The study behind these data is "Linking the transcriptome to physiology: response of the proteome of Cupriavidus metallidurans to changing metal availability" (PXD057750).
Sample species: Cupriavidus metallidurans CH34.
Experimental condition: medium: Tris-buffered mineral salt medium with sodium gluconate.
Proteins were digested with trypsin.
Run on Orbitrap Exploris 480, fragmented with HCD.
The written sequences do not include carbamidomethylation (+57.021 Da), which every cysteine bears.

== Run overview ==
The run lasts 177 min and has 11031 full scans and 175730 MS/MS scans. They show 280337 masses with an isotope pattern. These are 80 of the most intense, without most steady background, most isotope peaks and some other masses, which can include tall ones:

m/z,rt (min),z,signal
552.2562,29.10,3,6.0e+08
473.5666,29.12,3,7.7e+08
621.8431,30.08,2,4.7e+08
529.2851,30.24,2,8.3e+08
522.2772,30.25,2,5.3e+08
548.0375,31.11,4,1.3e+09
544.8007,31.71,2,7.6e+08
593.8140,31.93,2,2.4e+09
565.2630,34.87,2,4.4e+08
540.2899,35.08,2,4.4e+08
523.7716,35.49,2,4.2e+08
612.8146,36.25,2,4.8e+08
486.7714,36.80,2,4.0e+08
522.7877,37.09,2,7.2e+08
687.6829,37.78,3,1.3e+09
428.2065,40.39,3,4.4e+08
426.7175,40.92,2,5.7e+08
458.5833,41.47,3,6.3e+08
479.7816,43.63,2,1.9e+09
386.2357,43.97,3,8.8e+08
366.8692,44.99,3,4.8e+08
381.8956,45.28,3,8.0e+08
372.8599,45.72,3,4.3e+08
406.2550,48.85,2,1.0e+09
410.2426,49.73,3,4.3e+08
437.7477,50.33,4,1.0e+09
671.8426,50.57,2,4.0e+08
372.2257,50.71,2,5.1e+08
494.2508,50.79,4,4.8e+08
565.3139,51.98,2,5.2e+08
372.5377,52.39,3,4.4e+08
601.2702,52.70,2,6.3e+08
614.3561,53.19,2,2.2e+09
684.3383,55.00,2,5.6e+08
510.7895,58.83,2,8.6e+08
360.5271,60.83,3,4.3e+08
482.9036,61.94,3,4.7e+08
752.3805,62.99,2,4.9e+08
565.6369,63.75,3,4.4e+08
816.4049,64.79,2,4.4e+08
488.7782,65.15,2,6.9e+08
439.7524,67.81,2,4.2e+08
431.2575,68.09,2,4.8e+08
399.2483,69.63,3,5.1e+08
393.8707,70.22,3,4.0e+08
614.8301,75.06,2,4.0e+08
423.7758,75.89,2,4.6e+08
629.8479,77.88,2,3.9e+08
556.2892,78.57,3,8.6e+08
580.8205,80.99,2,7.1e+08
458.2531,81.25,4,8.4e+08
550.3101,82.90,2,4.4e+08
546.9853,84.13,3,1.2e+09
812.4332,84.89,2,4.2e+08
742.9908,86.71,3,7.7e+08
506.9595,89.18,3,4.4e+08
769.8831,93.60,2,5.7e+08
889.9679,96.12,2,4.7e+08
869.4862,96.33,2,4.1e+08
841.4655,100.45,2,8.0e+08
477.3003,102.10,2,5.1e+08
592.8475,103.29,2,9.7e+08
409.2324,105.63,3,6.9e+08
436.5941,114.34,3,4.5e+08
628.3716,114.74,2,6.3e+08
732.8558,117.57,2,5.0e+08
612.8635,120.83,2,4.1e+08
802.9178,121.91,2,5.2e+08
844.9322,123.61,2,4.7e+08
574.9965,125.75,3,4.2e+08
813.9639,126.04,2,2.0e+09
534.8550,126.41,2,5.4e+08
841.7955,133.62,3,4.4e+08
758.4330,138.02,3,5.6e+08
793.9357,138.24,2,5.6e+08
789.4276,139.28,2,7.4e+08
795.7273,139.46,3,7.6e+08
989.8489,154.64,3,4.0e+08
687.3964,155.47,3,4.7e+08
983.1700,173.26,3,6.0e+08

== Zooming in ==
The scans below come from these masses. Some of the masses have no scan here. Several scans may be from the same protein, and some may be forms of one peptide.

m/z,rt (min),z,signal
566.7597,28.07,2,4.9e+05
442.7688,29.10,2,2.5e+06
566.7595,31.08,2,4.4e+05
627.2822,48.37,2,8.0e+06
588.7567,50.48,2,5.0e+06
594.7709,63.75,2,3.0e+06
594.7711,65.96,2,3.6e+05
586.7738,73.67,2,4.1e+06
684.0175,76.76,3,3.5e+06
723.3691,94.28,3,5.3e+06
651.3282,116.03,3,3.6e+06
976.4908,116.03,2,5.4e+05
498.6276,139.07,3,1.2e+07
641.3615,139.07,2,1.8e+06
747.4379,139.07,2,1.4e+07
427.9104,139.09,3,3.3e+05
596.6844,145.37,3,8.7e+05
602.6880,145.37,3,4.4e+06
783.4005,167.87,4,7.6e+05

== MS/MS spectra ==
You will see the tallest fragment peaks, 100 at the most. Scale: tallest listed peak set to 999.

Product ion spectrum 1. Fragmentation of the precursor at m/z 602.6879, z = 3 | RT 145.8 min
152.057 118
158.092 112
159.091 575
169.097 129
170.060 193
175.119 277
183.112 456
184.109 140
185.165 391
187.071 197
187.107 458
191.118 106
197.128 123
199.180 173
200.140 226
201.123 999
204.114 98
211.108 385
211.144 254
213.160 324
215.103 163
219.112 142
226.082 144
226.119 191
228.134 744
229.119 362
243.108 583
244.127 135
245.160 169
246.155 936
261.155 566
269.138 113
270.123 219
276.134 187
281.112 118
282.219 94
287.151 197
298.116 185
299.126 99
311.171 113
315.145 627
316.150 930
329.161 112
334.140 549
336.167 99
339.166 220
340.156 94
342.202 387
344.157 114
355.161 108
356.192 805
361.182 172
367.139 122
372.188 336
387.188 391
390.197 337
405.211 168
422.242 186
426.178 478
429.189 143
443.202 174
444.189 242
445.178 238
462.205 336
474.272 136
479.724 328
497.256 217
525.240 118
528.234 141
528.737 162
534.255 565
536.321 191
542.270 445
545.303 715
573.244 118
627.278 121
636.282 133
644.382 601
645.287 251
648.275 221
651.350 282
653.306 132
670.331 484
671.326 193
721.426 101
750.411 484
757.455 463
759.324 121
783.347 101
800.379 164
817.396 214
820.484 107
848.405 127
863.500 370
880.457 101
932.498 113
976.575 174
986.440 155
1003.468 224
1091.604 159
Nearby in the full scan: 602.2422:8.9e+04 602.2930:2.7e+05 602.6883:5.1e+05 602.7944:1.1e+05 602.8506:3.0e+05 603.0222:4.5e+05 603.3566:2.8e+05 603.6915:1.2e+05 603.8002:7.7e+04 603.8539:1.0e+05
Ranked matches:
1. AGTPLLPAGTAVLVALDAR - fairly confident
Protein: O-Sialoglycoprotein endopeptidase (yeaZ, Q1LNJ8)
Fragment annotation:
175.119	y1
246.155	y2
361.182	y3
474.272	y4
545.303	y5
757.455	y7
721.426	b8
158.092	y1-NH3
344.157	y3-NH3
422.242	b5-H2O
Probable co-eluting peptide: IDLLVDFLTR [z=2] - b2 229.119, b3 342.202, y4 536.321, y5 651.350, y6 750.411, y7 863.500, y9 1091.604

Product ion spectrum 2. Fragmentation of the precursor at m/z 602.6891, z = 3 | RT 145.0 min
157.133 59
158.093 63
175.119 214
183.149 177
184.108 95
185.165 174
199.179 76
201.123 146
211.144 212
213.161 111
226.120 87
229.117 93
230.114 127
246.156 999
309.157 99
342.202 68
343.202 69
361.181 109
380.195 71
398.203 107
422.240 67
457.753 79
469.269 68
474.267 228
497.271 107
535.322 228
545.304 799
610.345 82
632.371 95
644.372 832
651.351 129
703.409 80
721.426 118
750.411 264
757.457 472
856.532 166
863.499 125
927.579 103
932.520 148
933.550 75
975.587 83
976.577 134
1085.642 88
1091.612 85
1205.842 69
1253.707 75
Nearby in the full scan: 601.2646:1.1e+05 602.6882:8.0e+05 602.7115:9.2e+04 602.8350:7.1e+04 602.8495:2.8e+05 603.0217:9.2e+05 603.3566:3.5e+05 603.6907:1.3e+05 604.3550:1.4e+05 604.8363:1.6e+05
The same precursor as scan 1. Shared peaks include scan 1's b8, y1, y2, y3, y4, y5 and y7.
Ranked matches:
1. AGTPLLPAGTAVLVALDAR - confident
Protein: O-Sialoglycoprotein endopeptidase (yeaZ, Q1LNJ8)
Fragment annotation:
175.119	y1
246.156	y2
361.181	y3
474.267	y4
545.304	y5
644.372	y6
757.457	y7
856.532	y8
1085.642	y11
1253.707	y13
230.114	b3
721.426	b8
158.093	y1-NH3
309.157	b4-H2O
422.240	b5-H2O
535.322	b6-H2O
632.371	b7-H2O
703.409	b8-H2O
932.520	b11-H2O
183.149	internal PL-CO
185.165	internal VL-CO
211.144	internal PL
213.161	internal VL
226.120	internal PAG
398.203	internal PAGTA
497.271	internal PAGTAV
Probable co-eluting peptide: IDLLVDFLTR [z=2] - b2 229.117, b3 342.202, y6 750.411, y7 863.499, y8 976.577, y9 1091.612

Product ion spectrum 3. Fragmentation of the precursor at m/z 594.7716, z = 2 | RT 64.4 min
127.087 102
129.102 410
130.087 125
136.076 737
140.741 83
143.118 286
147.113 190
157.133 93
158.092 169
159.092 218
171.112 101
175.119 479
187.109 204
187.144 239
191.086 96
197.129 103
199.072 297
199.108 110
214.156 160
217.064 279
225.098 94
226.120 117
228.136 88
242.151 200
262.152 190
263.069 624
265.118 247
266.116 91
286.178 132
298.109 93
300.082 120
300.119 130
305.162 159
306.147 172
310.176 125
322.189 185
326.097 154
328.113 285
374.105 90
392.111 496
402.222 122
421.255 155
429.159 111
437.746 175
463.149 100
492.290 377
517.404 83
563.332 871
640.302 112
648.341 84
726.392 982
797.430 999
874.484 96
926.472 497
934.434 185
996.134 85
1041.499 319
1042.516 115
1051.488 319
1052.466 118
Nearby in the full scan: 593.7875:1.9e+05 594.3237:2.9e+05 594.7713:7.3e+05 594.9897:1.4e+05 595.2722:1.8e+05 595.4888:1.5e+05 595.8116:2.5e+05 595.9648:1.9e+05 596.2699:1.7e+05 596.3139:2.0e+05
Ranked matches:
1. M(+15.99)DEAYAAVFR - confident
Protein: O-Sialoglycoprotein endopeptidase (yeaZ, Q1LNJ8)
Fragment annotation:
175.119	y1
322.189	y2
421.255	y3
492.290	y4
563.332	y5
726.392	y6
797.430	y7
926.472	y8
1041.499	y9
263.069	b2
392.111	b3
463.149	b4
158.092	y1-NH3
305.162	y2-NH3
199.072	b2-CH4SO
328.113	b3-CH4SO
374.105	b3-H2O
143.118	internal AV-CO
171.112	internal AV
242.151	internal AAV
306.147	internal AYA
136.076	imm(Y)

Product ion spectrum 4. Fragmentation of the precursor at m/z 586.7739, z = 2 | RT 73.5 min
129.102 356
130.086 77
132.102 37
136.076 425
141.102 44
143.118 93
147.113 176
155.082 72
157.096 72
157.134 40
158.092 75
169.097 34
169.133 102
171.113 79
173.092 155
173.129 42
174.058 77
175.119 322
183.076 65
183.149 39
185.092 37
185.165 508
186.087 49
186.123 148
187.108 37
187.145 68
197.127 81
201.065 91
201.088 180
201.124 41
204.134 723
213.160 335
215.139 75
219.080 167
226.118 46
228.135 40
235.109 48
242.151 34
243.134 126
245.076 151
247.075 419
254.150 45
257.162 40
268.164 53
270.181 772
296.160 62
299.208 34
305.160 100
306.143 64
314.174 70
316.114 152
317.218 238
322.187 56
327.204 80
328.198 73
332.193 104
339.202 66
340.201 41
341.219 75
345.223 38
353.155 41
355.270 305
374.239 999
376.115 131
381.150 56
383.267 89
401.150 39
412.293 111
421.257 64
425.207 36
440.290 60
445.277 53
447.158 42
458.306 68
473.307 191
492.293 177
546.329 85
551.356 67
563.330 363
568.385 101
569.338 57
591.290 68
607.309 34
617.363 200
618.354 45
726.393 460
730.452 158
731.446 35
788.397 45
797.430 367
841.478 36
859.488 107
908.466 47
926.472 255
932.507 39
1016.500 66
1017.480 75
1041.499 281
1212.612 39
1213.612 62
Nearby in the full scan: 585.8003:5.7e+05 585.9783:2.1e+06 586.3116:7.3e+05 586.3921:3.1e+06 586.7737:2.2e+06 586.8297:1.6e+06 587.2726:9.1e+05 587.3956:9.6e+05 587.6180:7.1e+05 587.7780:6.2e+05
Compared with scan 3, this peptide measures about 16.00 Da lighter. Recurring here: scan 3's y2, y3, y4, y5, y6, y7, y8 and y9. Shifted by that mass: that scan's b2 to 247.075, b3 to 376.115, b4 to 447.158.
Ranked matches:
1. MDEAYAAVFR - confident
Protein: O-Sialoglycoprotein endopeptidase (yeaZ, Q1LNJ8)
Fragment annotation:
175.119	y1
322.187	y2
421.257	y3
492.293	y4
563.330	y5
726.393	y6
797.430	y7
926.472	y8
1041.499	y9
247.075	b2
376.115	b3
447.158	b4
158.092	y1-NH3
305.160	y2-NH3
908.466	y8-H2O
219.080	a2
242.151	internal AAV
306.143	internal AYA
316.114	internal DEA
136.076	imm(Y)
Probable co-eluting peptide: EALEIATLGGAK [z=2] - y1 147.113, b2 201.088, y4 332.193, y5 445.277, y7 617.363, y9 859.488

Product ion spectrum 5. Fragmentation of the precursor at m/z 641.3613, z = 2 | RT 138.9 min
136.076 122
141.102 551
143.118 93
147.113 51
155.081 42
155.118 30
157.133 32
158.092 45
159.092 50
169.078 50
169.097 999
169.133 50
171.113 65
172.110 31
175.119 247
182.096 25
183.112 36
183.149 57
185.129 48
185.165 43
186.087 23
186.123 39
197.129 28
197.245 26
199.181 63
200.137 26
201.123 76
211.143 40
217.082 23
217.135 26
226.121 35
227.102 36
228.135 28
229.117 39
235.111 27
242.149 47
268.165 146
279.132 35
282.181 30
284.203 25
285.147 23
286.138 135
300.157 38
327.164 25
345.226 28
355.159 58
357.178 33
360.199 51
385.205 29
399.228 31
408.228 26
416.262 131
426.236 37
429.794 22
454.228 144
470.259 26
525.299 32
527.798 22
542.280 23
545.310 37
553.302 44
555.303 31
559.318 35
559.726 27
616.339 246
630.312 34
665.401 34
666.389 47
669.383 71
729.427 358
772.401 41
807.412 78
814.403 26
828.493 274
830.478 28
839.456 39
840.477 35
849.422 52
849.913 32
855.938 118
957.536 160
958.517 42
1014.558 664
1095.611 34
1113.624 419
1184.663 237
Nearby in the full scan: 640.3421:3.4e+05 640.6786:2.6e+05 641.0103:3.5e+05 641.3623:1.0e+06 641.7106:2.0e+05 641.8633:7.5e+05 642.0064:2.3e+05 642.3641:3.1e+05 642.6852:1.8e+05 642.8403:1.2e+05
Ranked matches:
1. PAVGEVLAEAGIR - confident
Protein: O-Sialoglycoprotein endopeptidase (yeaZ, Q1LNJ8)
Fragment annotation:
175.119	y1
345.226	y3
416.262	y4
545.310	y5
616.339	y6
729.427	y7
828.493	y8
957.536	y9
1014.558	y10
1113.624	y11
1184.663	y12
169.097	b2
268.165	b3
454.228	b5
553.302	b6
666.389	b7
158.092	y1-NH3
300.157	y6-NH3++
1095.611	y11-H2O
141.102	a2
426.236	a5
525.299	a6
143.118	internal AV-CO
157.133	internal LA-CO
171.113	internal AV
185.129	internal LA
201.123	internal EV-CO
228.135	internal AVG
229.117	internal EV
242.149	internal AGI
286.138	internal VGE
357.178	internal AVGE
385.205	internal VGEV

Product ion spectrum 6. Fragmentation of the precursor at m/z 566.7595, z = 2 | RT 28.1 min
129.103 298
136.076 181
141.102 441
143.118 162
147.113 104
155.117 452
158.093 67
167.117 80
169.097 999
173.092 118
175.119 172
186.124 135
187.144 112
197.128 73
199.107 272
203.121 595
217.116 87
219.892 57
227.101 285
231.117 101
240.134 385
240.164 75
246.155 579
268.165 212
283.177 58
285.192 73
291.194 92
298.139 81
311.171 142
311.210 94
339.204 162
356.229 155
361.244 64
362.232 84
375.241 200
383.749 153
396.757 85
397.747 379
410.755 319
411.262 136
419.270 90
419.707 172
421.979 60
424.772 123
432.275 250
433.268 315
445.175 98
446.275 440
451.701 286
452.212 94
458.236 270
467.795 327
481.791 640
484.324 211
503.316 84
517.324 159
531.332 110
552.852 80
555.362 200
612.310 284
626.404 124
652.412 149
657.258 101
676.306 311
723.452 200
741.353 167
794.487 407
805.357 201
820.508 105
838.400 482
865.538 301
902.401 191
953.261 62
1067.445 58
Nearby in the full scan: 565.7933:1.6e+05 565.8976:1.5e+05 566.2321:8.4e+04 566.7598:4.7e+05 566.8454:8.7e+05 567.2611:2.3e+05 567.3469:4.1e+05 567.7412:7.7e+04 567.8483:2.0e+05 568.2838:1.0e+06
Ranked matches:
1. VMPEAM(+15.99)PDAR - confident
Protein: O-Sialoglycoprotein endopeptidase (yeaZ, Q1LNJ8)
Fragment annotation:
175.119	y1
246.155	y2
458.236	y4
676.306	y6
805.357	y7
902.401	y8
451.701	y8++
231.117	b2
158.093	y1-NH3
612.310	y6-CH4SO
741.353	y7-CH4SO
838.400	y8-CH4SO
419.707	y8-CH4SO++
203.121	a2

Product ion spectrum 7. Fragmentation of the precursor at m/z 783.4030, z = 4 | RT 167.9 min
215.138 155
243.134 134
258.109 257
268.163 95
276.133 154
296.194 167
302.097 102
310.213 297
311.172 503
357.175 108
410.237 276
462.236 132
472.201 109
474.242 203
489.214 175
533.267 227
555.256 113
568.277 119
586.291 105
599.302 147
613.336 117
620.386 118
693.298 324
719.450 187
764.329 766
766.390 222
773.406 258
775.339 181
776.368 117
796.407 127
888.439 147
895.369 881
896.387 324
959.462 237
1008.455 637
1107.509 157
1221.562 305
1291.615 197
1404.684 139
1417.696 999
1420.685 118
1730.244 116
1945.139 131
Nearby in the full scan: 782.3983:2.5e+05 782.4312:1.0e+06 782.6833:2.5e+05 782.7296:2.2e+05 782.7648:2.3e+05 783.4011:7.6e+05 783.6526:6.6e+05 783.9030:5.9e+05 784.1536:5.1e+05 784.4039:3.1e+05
Ranked matches:
1. TACGVTQGLAFGAGLPVIPVNVLMACAESAR - confident
Protein: O-Sialoglycoprotein endopeptidase (yeaZ, Q1LNJ8)
Fragment annotation:
462.236	y4
533.267	y5
693.298	y6
764.329	y7
895.369	y8
1008.455	y9
1107.509	y10
1221.562	y11
1417.696	y13
489.214	b5
775.339	b8
888.439	b9
959.462	b10
1291.615	b14
1404.684	b15
268.163	internal GLP
276.133	internal AFG
310.213	internal LPV
311.172	internal PVN
410.237	internal PVNV

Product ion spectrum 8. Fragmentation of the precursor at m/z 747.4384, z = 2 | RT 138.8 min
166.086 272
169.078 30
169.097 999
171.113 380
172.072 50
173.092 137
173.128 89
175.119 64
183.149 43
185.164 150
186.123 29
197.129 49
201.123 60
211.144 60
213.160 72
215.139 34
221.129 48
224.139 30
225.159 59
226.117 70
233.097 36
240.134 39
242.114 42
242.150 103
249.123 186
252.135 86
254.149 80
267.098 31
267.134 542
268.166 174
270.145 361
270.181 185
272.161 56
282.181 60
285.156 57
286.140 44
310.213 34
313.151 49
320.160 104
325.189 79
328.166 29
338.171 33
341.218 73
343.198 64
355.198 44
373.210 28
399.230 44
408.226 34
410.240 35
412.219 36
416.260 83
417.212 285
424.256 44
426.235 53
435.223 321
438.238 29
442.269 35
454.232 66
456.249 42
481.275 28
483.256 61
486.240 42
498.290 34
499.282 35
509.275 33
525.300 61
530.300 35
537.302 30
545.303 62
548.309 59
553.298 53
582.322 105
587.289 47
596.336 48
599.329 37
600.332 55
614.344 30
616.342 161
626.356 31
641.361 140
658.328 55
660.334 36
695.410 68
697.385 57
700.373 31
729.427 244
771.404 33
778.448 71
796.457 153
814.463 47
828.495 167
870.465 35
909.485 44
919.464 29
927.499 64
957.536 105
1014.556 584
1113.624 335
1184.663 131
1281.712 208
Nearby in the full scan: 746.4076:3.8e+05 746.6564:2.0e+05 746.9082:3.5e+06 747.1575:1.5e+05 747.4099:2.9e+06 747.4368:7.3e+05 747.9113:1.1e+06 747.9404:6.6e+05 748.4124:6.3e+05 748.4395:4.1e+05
Compared with scan 5, the neutral mass is about 212.15 Da heavier. The two peak together, so the shorter may have broken off the longer in the ion source. The peaks in common include scan 5's y5, y6, y7, y8, y9, y10, y11 and y12.
Ranked matches:
1. VLPAVGEVLAEAGIR - confident
Protein: O-Sialoglycoprotein endopeptidase (yeaZ, Q1LNJ8)
Fragment annotation:
175.119	y1
416.260	y4
545.303	y5
616.342	y6
729.427	y7
828.495	y8
957.536	y9
1014.556	y10
1113.624	y11
1184.663	y12
1281.712	y13
641.361	y13++
213.160	b2
310.213	b3
399.230	y4-NH3
548.309	y11-H2O++
185.164	a2
242.150	internal AGI
268.166	internal PAV
282.181	internal LPA
286.140	internal VGE
325.189	internal PAVG
454.232	internal PAVGE
553.298	internal PAVGEV

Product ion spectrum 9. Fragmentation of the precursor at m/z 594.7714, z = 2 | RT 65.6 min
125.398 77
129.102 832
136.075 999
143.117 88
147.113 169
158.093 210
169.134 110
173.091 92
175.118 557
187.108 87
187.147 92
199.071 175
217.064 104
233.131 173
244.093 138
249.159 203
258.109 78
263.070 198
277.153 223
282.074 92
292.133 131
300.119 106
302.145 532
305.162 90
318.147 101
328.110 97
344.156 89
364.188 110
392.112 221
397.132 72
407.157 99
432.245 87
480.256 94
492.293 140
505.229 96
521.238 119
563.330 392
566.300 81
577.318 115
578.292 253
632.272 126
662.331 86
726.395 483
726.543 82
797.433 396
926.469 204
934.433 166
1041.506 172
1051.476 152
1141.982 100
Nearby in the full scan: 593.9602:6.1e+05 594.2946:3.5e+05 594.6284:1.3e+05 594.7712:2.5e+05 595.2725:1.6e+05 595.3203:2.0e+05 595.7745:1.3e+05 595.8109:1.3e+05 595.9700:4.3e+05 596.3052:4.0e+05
The same precursor as scan 3. Recurring here: scan 3's b3, y1, y4, y5, y6, y7, y8 and y9.
Ranked matches:
1. M(+15.99)DEAYAAVFR - confident
Protein: O-Sialoglycoprotein endopeptidase (yeaZ, Q1LNJ8)
Fragment annotation:
175.118	y1
492.293	y4
563.330	y5
726.395	y6
797.433	y7
926.469	y8
1041.506	y9
263.070	b2
392.112	b3
158.093	y1-NH3
305.162	y2-NH3
199.071	b2-CH4SO
136.075	imm(Y)

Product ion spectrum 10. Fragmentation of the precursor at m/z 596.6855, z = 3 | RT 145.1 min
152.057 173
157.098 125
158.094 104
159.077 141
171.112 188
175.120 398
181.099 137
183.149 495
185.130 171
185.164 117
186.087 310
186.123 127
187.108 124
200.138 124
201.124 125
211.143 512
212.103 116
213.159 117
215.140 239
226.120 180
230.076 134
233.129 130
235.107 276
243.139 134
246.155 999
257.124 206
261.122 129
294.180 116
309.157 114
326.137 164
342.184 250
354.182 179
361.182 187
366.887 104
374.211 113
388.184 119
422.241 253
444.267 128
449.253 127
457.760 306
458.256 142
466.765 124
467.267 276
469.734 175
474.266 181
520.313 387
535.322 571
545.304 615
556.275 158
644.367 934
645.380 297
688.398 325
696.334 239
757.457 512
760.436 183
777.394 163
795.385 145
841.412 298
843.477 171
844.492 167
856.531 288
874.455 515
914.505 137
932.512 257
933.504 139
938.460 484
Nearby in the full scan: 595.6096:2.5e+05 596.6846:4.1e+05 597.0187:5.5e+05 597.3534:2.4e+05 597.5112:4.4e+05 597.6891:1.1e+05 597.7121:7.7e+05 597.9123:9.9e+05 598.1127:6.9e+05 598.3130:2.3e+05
Against scan 1, this peptide measures about 18.01 Da lighter. Shared peaks include that scan's y1, y2, y3, y4, y5 and y7.
Ranked matches:
1. AGT(-18.01)PLLPAGTAVLVALDAR - leaning
Protein: O-Sialoglycoprotein endopeptidase (yeaZ, Q1LNJ8), if the peptide is right
Fragment annotation:
175.120	y1
246.155	y2
361.182	y3
474.266	y4
545.304	y5
644.367	y6
757.457	y7
856.531	y8
212.103	b3
309.157	b4
422.241	b5
535.322	b6
760.436	b9
932.512	b11
158.094	y1-NH3
843.477	b10-H2O
914.505	b11-H2O
226.120	internal PAG
294.180	internal T(-18.01)PL

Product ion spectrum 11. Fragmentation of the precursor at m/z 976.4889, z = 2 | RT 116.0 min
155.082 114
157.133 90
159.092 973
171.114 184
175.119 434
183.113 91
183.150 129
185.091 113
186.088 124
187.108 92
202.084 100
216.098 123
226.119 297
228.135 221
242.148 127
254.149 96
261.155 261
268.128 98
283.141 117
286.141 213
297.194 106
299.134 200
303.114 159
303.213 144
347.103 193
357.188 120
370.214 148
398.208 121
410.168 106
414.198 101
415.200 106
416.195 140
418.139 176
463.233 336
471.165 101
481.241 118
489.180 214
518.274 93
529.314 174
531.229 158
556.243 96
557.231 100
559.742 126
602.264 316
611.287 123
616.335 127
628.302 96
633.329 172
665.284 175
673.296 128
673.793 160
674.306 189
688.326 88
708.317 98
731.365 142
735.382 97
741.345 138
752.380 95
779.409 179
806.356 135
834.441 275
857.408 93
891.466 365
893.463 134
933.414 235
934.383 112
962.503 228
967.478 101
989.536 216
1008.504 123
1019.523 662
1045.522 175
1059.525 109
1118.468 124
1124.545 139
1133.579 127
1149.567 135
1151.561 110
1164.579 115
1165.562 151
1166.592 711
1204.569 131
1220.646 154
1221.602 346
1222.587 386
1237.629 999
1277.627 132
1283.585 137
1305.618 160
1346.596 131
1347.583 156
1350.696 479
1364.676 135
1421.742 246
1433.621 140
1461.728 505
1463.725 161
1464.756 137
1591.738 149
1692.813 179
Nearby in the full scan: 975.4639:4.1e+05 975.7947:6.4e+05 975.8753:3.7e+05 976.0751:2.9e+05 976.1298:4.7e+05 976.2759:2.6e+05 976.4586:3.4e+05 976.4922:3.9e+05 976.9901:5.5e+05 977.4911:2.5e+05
Ranked matches:
1. LADCAAIAFGAGPGSFTGLR - fairly confident
Protein: O-Sialoglycoprotein endopeptidase (yeaZ, Q1LNJ8)
Fragment annotation:
175.119	y1
834.441	y8
891.466	y9
962.503	y10
1019.523	y11
1166.592	y12
1237.629	y13
1350.696	y14
1421.742	y15
531.229	b5
602.264	b6
1149.567	y12-NH3
157.133	a2
967.478	precursor-H2O++
186.088	internal GAG
226.119	internal AGP
283.141	internal GAGP
299.134	internal GPGS
303.114	internal CAA
347.103	internal ADC
416.195	internal CAAI
418.139	internal ADCA

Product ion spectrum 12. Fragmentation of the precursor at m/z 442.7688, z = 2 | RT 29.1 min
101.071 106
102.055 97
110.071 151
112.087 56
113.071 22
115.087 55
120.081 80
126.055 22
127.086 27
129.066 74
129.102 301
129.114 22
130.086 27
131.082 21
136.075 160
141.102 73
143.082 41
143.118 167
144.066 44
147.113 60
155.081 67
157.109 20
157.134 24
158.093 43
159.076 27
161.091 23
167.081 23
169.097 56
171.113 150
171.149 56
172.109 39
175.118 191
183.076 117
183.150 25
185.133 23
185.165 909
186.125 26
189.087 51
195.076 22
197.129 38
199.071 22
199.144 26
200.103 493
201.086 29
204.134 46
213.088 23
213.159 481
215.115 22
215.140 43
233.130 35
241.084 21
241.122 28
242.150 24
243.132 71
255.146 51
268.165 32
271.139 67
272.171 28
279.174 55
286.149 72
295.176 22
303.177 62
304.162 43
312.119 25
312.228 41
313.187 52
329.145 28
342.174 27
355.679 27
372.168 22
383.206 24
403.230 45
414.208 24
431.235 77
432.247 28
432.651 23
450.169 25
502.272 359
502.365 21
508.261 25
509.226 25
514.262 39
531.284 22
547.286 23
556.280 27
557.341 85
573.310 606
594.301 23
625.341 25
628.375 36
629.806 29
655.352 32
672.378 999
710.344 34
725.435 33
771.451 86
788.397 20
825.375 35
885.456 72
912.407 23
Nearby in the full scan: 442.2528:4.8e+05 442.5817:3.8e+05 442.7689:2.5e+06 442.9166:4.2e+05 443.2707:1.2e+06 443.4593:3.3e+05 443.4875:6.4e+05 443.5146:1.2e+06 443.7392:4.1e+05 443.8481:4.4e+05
Ranked matches:
1. LVVAAQAGR - confident
Protein: O-Sialoglycoprotein endopeptidase (yeaZ, Q1LNJ8)
Fragment annotation:
175.118	y1
303.177	y3
431.235	y4
502.272	y5
573.310	y6
672.378	y7
771.451	y8
213.159	b2
312.228	b3
157.109	y1-H2O
158.093	y1-NH3
215.115	y2-NH3
286.149	y3-NH3
414.208	y4-NH3
556.280	y6-NH3
655.352	y7-NH3
185.165	a2
115.087	internal AA-CO
129.066	internal AG
143.082	internal AA
143.118	internal VA-CO
171.113	internal VA
171.149	internal VV-CO
172.109	internal AQ-CO
199.144	internal VV
200.103	internal AQ
242.150	internal VAA
271.139	internal AAQ
342.174	internal AAQA
101.071	imm(Q)
112.087	imm(R-NH3)
129.114	imm(R)

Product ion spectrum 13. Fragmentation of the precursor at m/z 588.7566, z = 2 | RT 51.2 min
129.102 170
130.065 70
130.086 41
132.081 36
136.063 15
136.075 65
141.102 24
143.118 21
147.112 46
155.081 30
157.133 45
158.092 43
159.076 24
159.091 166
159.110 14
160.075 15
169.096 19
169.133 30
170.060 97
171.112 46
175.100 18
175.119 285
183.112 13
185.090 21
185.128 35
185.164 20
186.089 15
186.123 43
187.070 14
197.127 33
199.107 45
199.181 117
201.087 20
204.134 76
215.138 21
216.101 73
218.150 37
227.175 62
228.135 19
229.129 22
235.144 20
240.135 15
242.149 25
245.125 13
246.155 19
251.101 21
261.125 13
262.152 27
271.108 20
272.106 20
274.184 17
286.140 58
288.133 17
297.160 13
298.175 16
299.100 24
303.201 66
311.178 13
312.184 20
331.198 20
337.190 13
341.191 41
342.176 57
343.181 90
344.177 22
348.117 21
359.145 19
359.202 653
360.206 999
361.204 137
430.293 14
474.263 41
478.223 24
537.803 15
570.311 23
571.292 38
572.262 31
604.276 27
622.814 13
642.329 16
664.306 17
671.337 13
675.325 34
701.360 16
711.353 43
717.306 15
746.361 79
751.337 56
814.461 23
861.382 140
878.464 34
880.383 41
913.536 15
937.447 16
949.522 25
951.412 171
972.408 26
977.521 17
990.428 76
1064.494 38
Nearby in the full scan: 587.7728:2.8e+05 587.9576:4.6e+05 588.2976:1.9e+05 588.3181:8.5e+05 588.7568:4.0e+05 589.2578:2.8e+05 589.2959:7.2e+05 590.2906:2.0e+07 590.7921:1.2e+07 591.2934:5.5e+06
Ranked matches:
1. WEDAANEWR - confident
Protein: O-Sialoglycoprotein endopeptidase (yeaZ, Q1LNJ8)
Fragment annotation:
175.119	y1
361.204	y2
604.276	y4
675.325	y5
746.361	y6
861.382	y7
990.428	y8
158.092	y1-NH3
344.177	y2-NH3
972.408	y8-H2O
288.133	a2
159.091	imm(W)
Probable co-eluting peptide: ILAESWSESR [z=2] - b2 227.175, y2 262.152, y4 478.223, y5 664.306, y6 751.337, y7 880.383, y8 951.412

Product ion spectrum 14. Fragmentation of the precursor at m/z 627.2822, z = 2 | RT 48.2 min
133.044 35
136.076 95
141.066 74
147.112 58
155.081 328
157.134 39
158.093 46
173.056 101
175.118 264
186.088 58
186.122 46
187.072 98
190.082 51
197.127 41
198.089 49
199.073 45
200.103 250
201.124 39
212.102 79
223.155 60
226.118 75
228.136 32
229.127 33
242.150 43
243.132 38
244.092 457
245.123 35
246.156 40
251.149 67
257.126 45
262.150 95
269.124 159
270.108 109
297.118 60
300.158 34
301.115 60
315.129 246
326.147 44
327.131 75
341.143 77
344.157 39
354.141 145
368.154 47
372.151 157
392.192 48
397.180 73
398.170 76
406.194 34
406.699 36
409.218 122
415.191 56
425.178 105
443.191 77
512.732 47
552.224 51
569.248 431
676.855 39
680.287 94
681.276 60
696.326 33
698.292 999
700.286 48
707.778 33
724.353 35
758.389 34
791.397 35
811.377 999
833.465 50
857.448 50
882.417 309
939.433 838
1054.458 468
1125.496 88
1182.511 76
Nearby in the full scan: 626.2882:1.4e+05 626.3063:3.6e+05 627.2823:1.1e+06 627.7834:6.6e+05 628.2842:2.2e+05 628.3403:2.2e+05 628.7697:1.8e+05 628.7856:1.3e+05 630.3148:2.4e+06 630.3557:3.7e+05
Ranked matches:
1. AGADGAIECFSR - confident
Protein: O-Sialoglycoprotein endopeptidase (yeaZ, Q1LNJ8)
Fragment annotation:
175.118	y1
262.150	y2
409.218	y3
569.248	y4
698.292	y5
811.377	y6
406.194	y6++
882.417	y7
939.433	y8
1054.458	y9
1125.496	y10
1182.511	y11
200.103	b3
315.129	b4
372.151	b5
443.191	b6
158.093	y1-NH3
245.123	y2-NH3
392.192	y3-NH3
552.224	y4-NH3
680.287	y5-H2O
297.118	b4-H2O
354.141	b5-H2O
425.178	b6-H2O
344.157	a5
415.191	a6
173.056	internal DG
187.072	internal AD
242.150	internal GAI
243.132	internal IE
244.092	internal GAD
301.115	internal GADG
133.044	imm(C(cam))

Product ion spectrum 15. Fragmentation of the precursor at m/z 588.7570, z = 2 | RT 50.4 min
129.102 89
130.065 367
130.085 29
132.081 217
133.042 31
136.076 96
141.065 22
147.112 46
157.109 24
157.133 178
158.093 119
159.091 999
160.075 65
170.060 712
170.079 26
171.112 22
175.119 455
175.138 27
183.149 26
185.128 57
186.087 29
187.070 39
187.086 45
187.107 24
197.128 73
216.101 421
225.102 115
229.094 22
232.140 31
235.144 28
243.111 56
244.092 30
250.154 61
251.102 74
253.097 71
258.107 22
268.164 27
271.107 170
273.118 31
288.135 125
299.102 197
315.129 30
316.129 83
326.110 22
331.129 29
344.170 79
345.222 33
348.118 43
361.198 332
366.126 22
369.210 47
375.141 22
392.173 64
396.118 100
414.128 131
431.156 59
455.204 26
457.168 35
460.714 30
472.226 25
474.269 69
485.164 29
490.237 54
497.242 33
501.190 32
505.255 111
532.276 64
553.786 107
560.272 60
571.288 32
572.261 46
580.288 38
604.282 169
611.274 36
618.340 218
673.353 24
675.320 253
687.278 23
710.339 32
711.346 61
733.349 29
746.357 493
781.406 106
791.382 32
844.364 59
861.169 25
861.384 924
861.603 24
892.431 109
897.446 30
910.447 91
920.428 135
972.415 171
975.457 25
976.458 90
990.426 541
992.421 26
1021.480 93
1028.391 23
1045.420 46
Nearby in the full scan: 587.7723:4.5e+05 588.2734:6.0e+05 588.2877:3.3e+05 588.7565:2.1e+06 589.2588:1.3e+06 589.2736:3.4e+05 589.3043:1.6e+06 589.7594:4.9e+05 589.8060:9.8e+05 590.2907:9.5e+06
The same precursor as scan 13. Recurring here: that scan's y1, y2, y4, y5, y6, y7 and y8.
Ranked matches:
1. WEDAANEWR - confident
Protein: O-Sialoglycoprotein endopeptidase (yeaZ, Q1LNJ8)
Fragment annotation:
175.119	y1
361.198	y2
490.237	y3
604.282	y4
675.320	y5
746.357	y6
861.384	y7
990.426	y8
316.129	b2
431.156	b3
687.278	b6
157.109	y1-H2O
158.093	y1-NH3
344.170	y2-NH3
472.226	y3-H2O
844.364	y7-NH3
972.415	y8-H2O
288.135	a2
186.087	internal AN
187.070	internal DA
244.092	internal NE
258.107	internal DAA
315.129	internal ANE
159.091	imm(W)

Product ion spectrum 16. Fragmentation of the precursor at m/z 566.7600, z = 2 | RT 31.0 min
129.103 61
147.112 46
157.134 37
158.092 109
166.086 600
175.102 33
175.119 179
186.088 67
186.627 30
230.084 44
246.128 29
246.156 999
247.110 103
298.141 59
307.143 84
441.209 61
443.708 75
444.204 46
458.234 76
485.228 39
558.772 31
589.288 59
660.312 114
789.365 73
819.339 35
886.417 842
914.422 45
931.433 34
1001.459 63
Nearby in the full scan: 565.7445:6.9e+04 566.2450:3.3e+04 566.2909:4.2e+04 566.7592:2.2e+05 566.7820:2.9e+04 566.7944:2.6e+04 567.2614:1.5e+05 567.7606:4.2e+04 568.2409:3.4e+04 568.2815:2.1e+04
Same precursor as scan 6, but 3 min later. A modification may sit on another residue here, which would move the fragments between the two sites. Recurring here: scan 6's y1, y2 and y4.
Ranked matches:
1. VM(+15.99)PEAMPDAR - confident
Protein: O-Sialoglycoprotein endopeptidase (yeaZ, Q1LNJ8)
Fragment annotation:
175.119	y1
246.156	y2
458.234	y4
660.312	y6
443.708	y8++
247.110	b2
158.092	y1-NH3
441.209	y4-NH3
298.141	internal PEA

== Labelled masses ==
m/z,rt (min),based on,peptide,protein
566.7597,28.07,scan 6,VMPEAM(+15.99)PDAR,yeaZ
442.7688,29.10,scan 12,LVVAAQAGR,yeaZ
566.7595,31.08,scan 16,VM(+15.99)PEAMPDAR,yeaZ
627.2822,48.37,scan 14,AGADGAIECFSR,yeaZ
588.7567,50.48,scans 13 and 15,WEDAANEWR,yeaZ
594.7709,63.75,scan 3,M(+15.99)DEAYAAVFR,yeaZ
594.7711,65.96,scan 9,M(+15.99)DEAYAAVFR,yeaZ
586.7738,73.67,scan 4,MDEAYAAVFR,yeaZ
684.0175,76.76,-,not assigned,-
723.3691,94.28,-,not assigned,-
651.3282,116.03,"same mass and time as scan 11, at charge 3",LADCAAIAFGAGPGSFTGLR,yeaZ
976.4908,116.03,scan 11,LADCAAIAFGAGPGSFTGLR,yeaZ
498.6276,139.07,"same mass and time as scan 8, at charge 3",VLPAVGEVLAEAGIR,yeaZ
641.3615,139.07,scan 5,PAVGEVLAEAGIR,yeaZ
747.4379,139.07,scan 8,VLPAVGEVLAEAGIR,yeaZ
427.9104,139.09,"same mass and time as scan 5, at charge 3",PAVGEVLAEAGIR,yeaZ
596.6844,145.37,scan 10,AGT(-18.01)PLLPAGTAVLVALDAR (uncertain),"yeaZ, if the peptide is right"
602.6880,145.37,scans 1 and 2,AGTPLLPAGTAVLVALDAR,yeaZ
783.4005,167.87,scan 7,TACGVTQGLAFGAGLPVIPVNVLMACAESAR,yeaZ

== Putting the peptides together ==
- Scans 1, 2, 3, 4, 5, 6, 7, 8, 9, 11, 12, 13, 14, 15 and 16: 10 peptides of O-Sialoglycoprotein endopeptidase (yeaZ, Q1LNJ8). These scans cover residues 49-60, 72-175 and 209-227 of its 281 residues. Scan 10 may belong here too.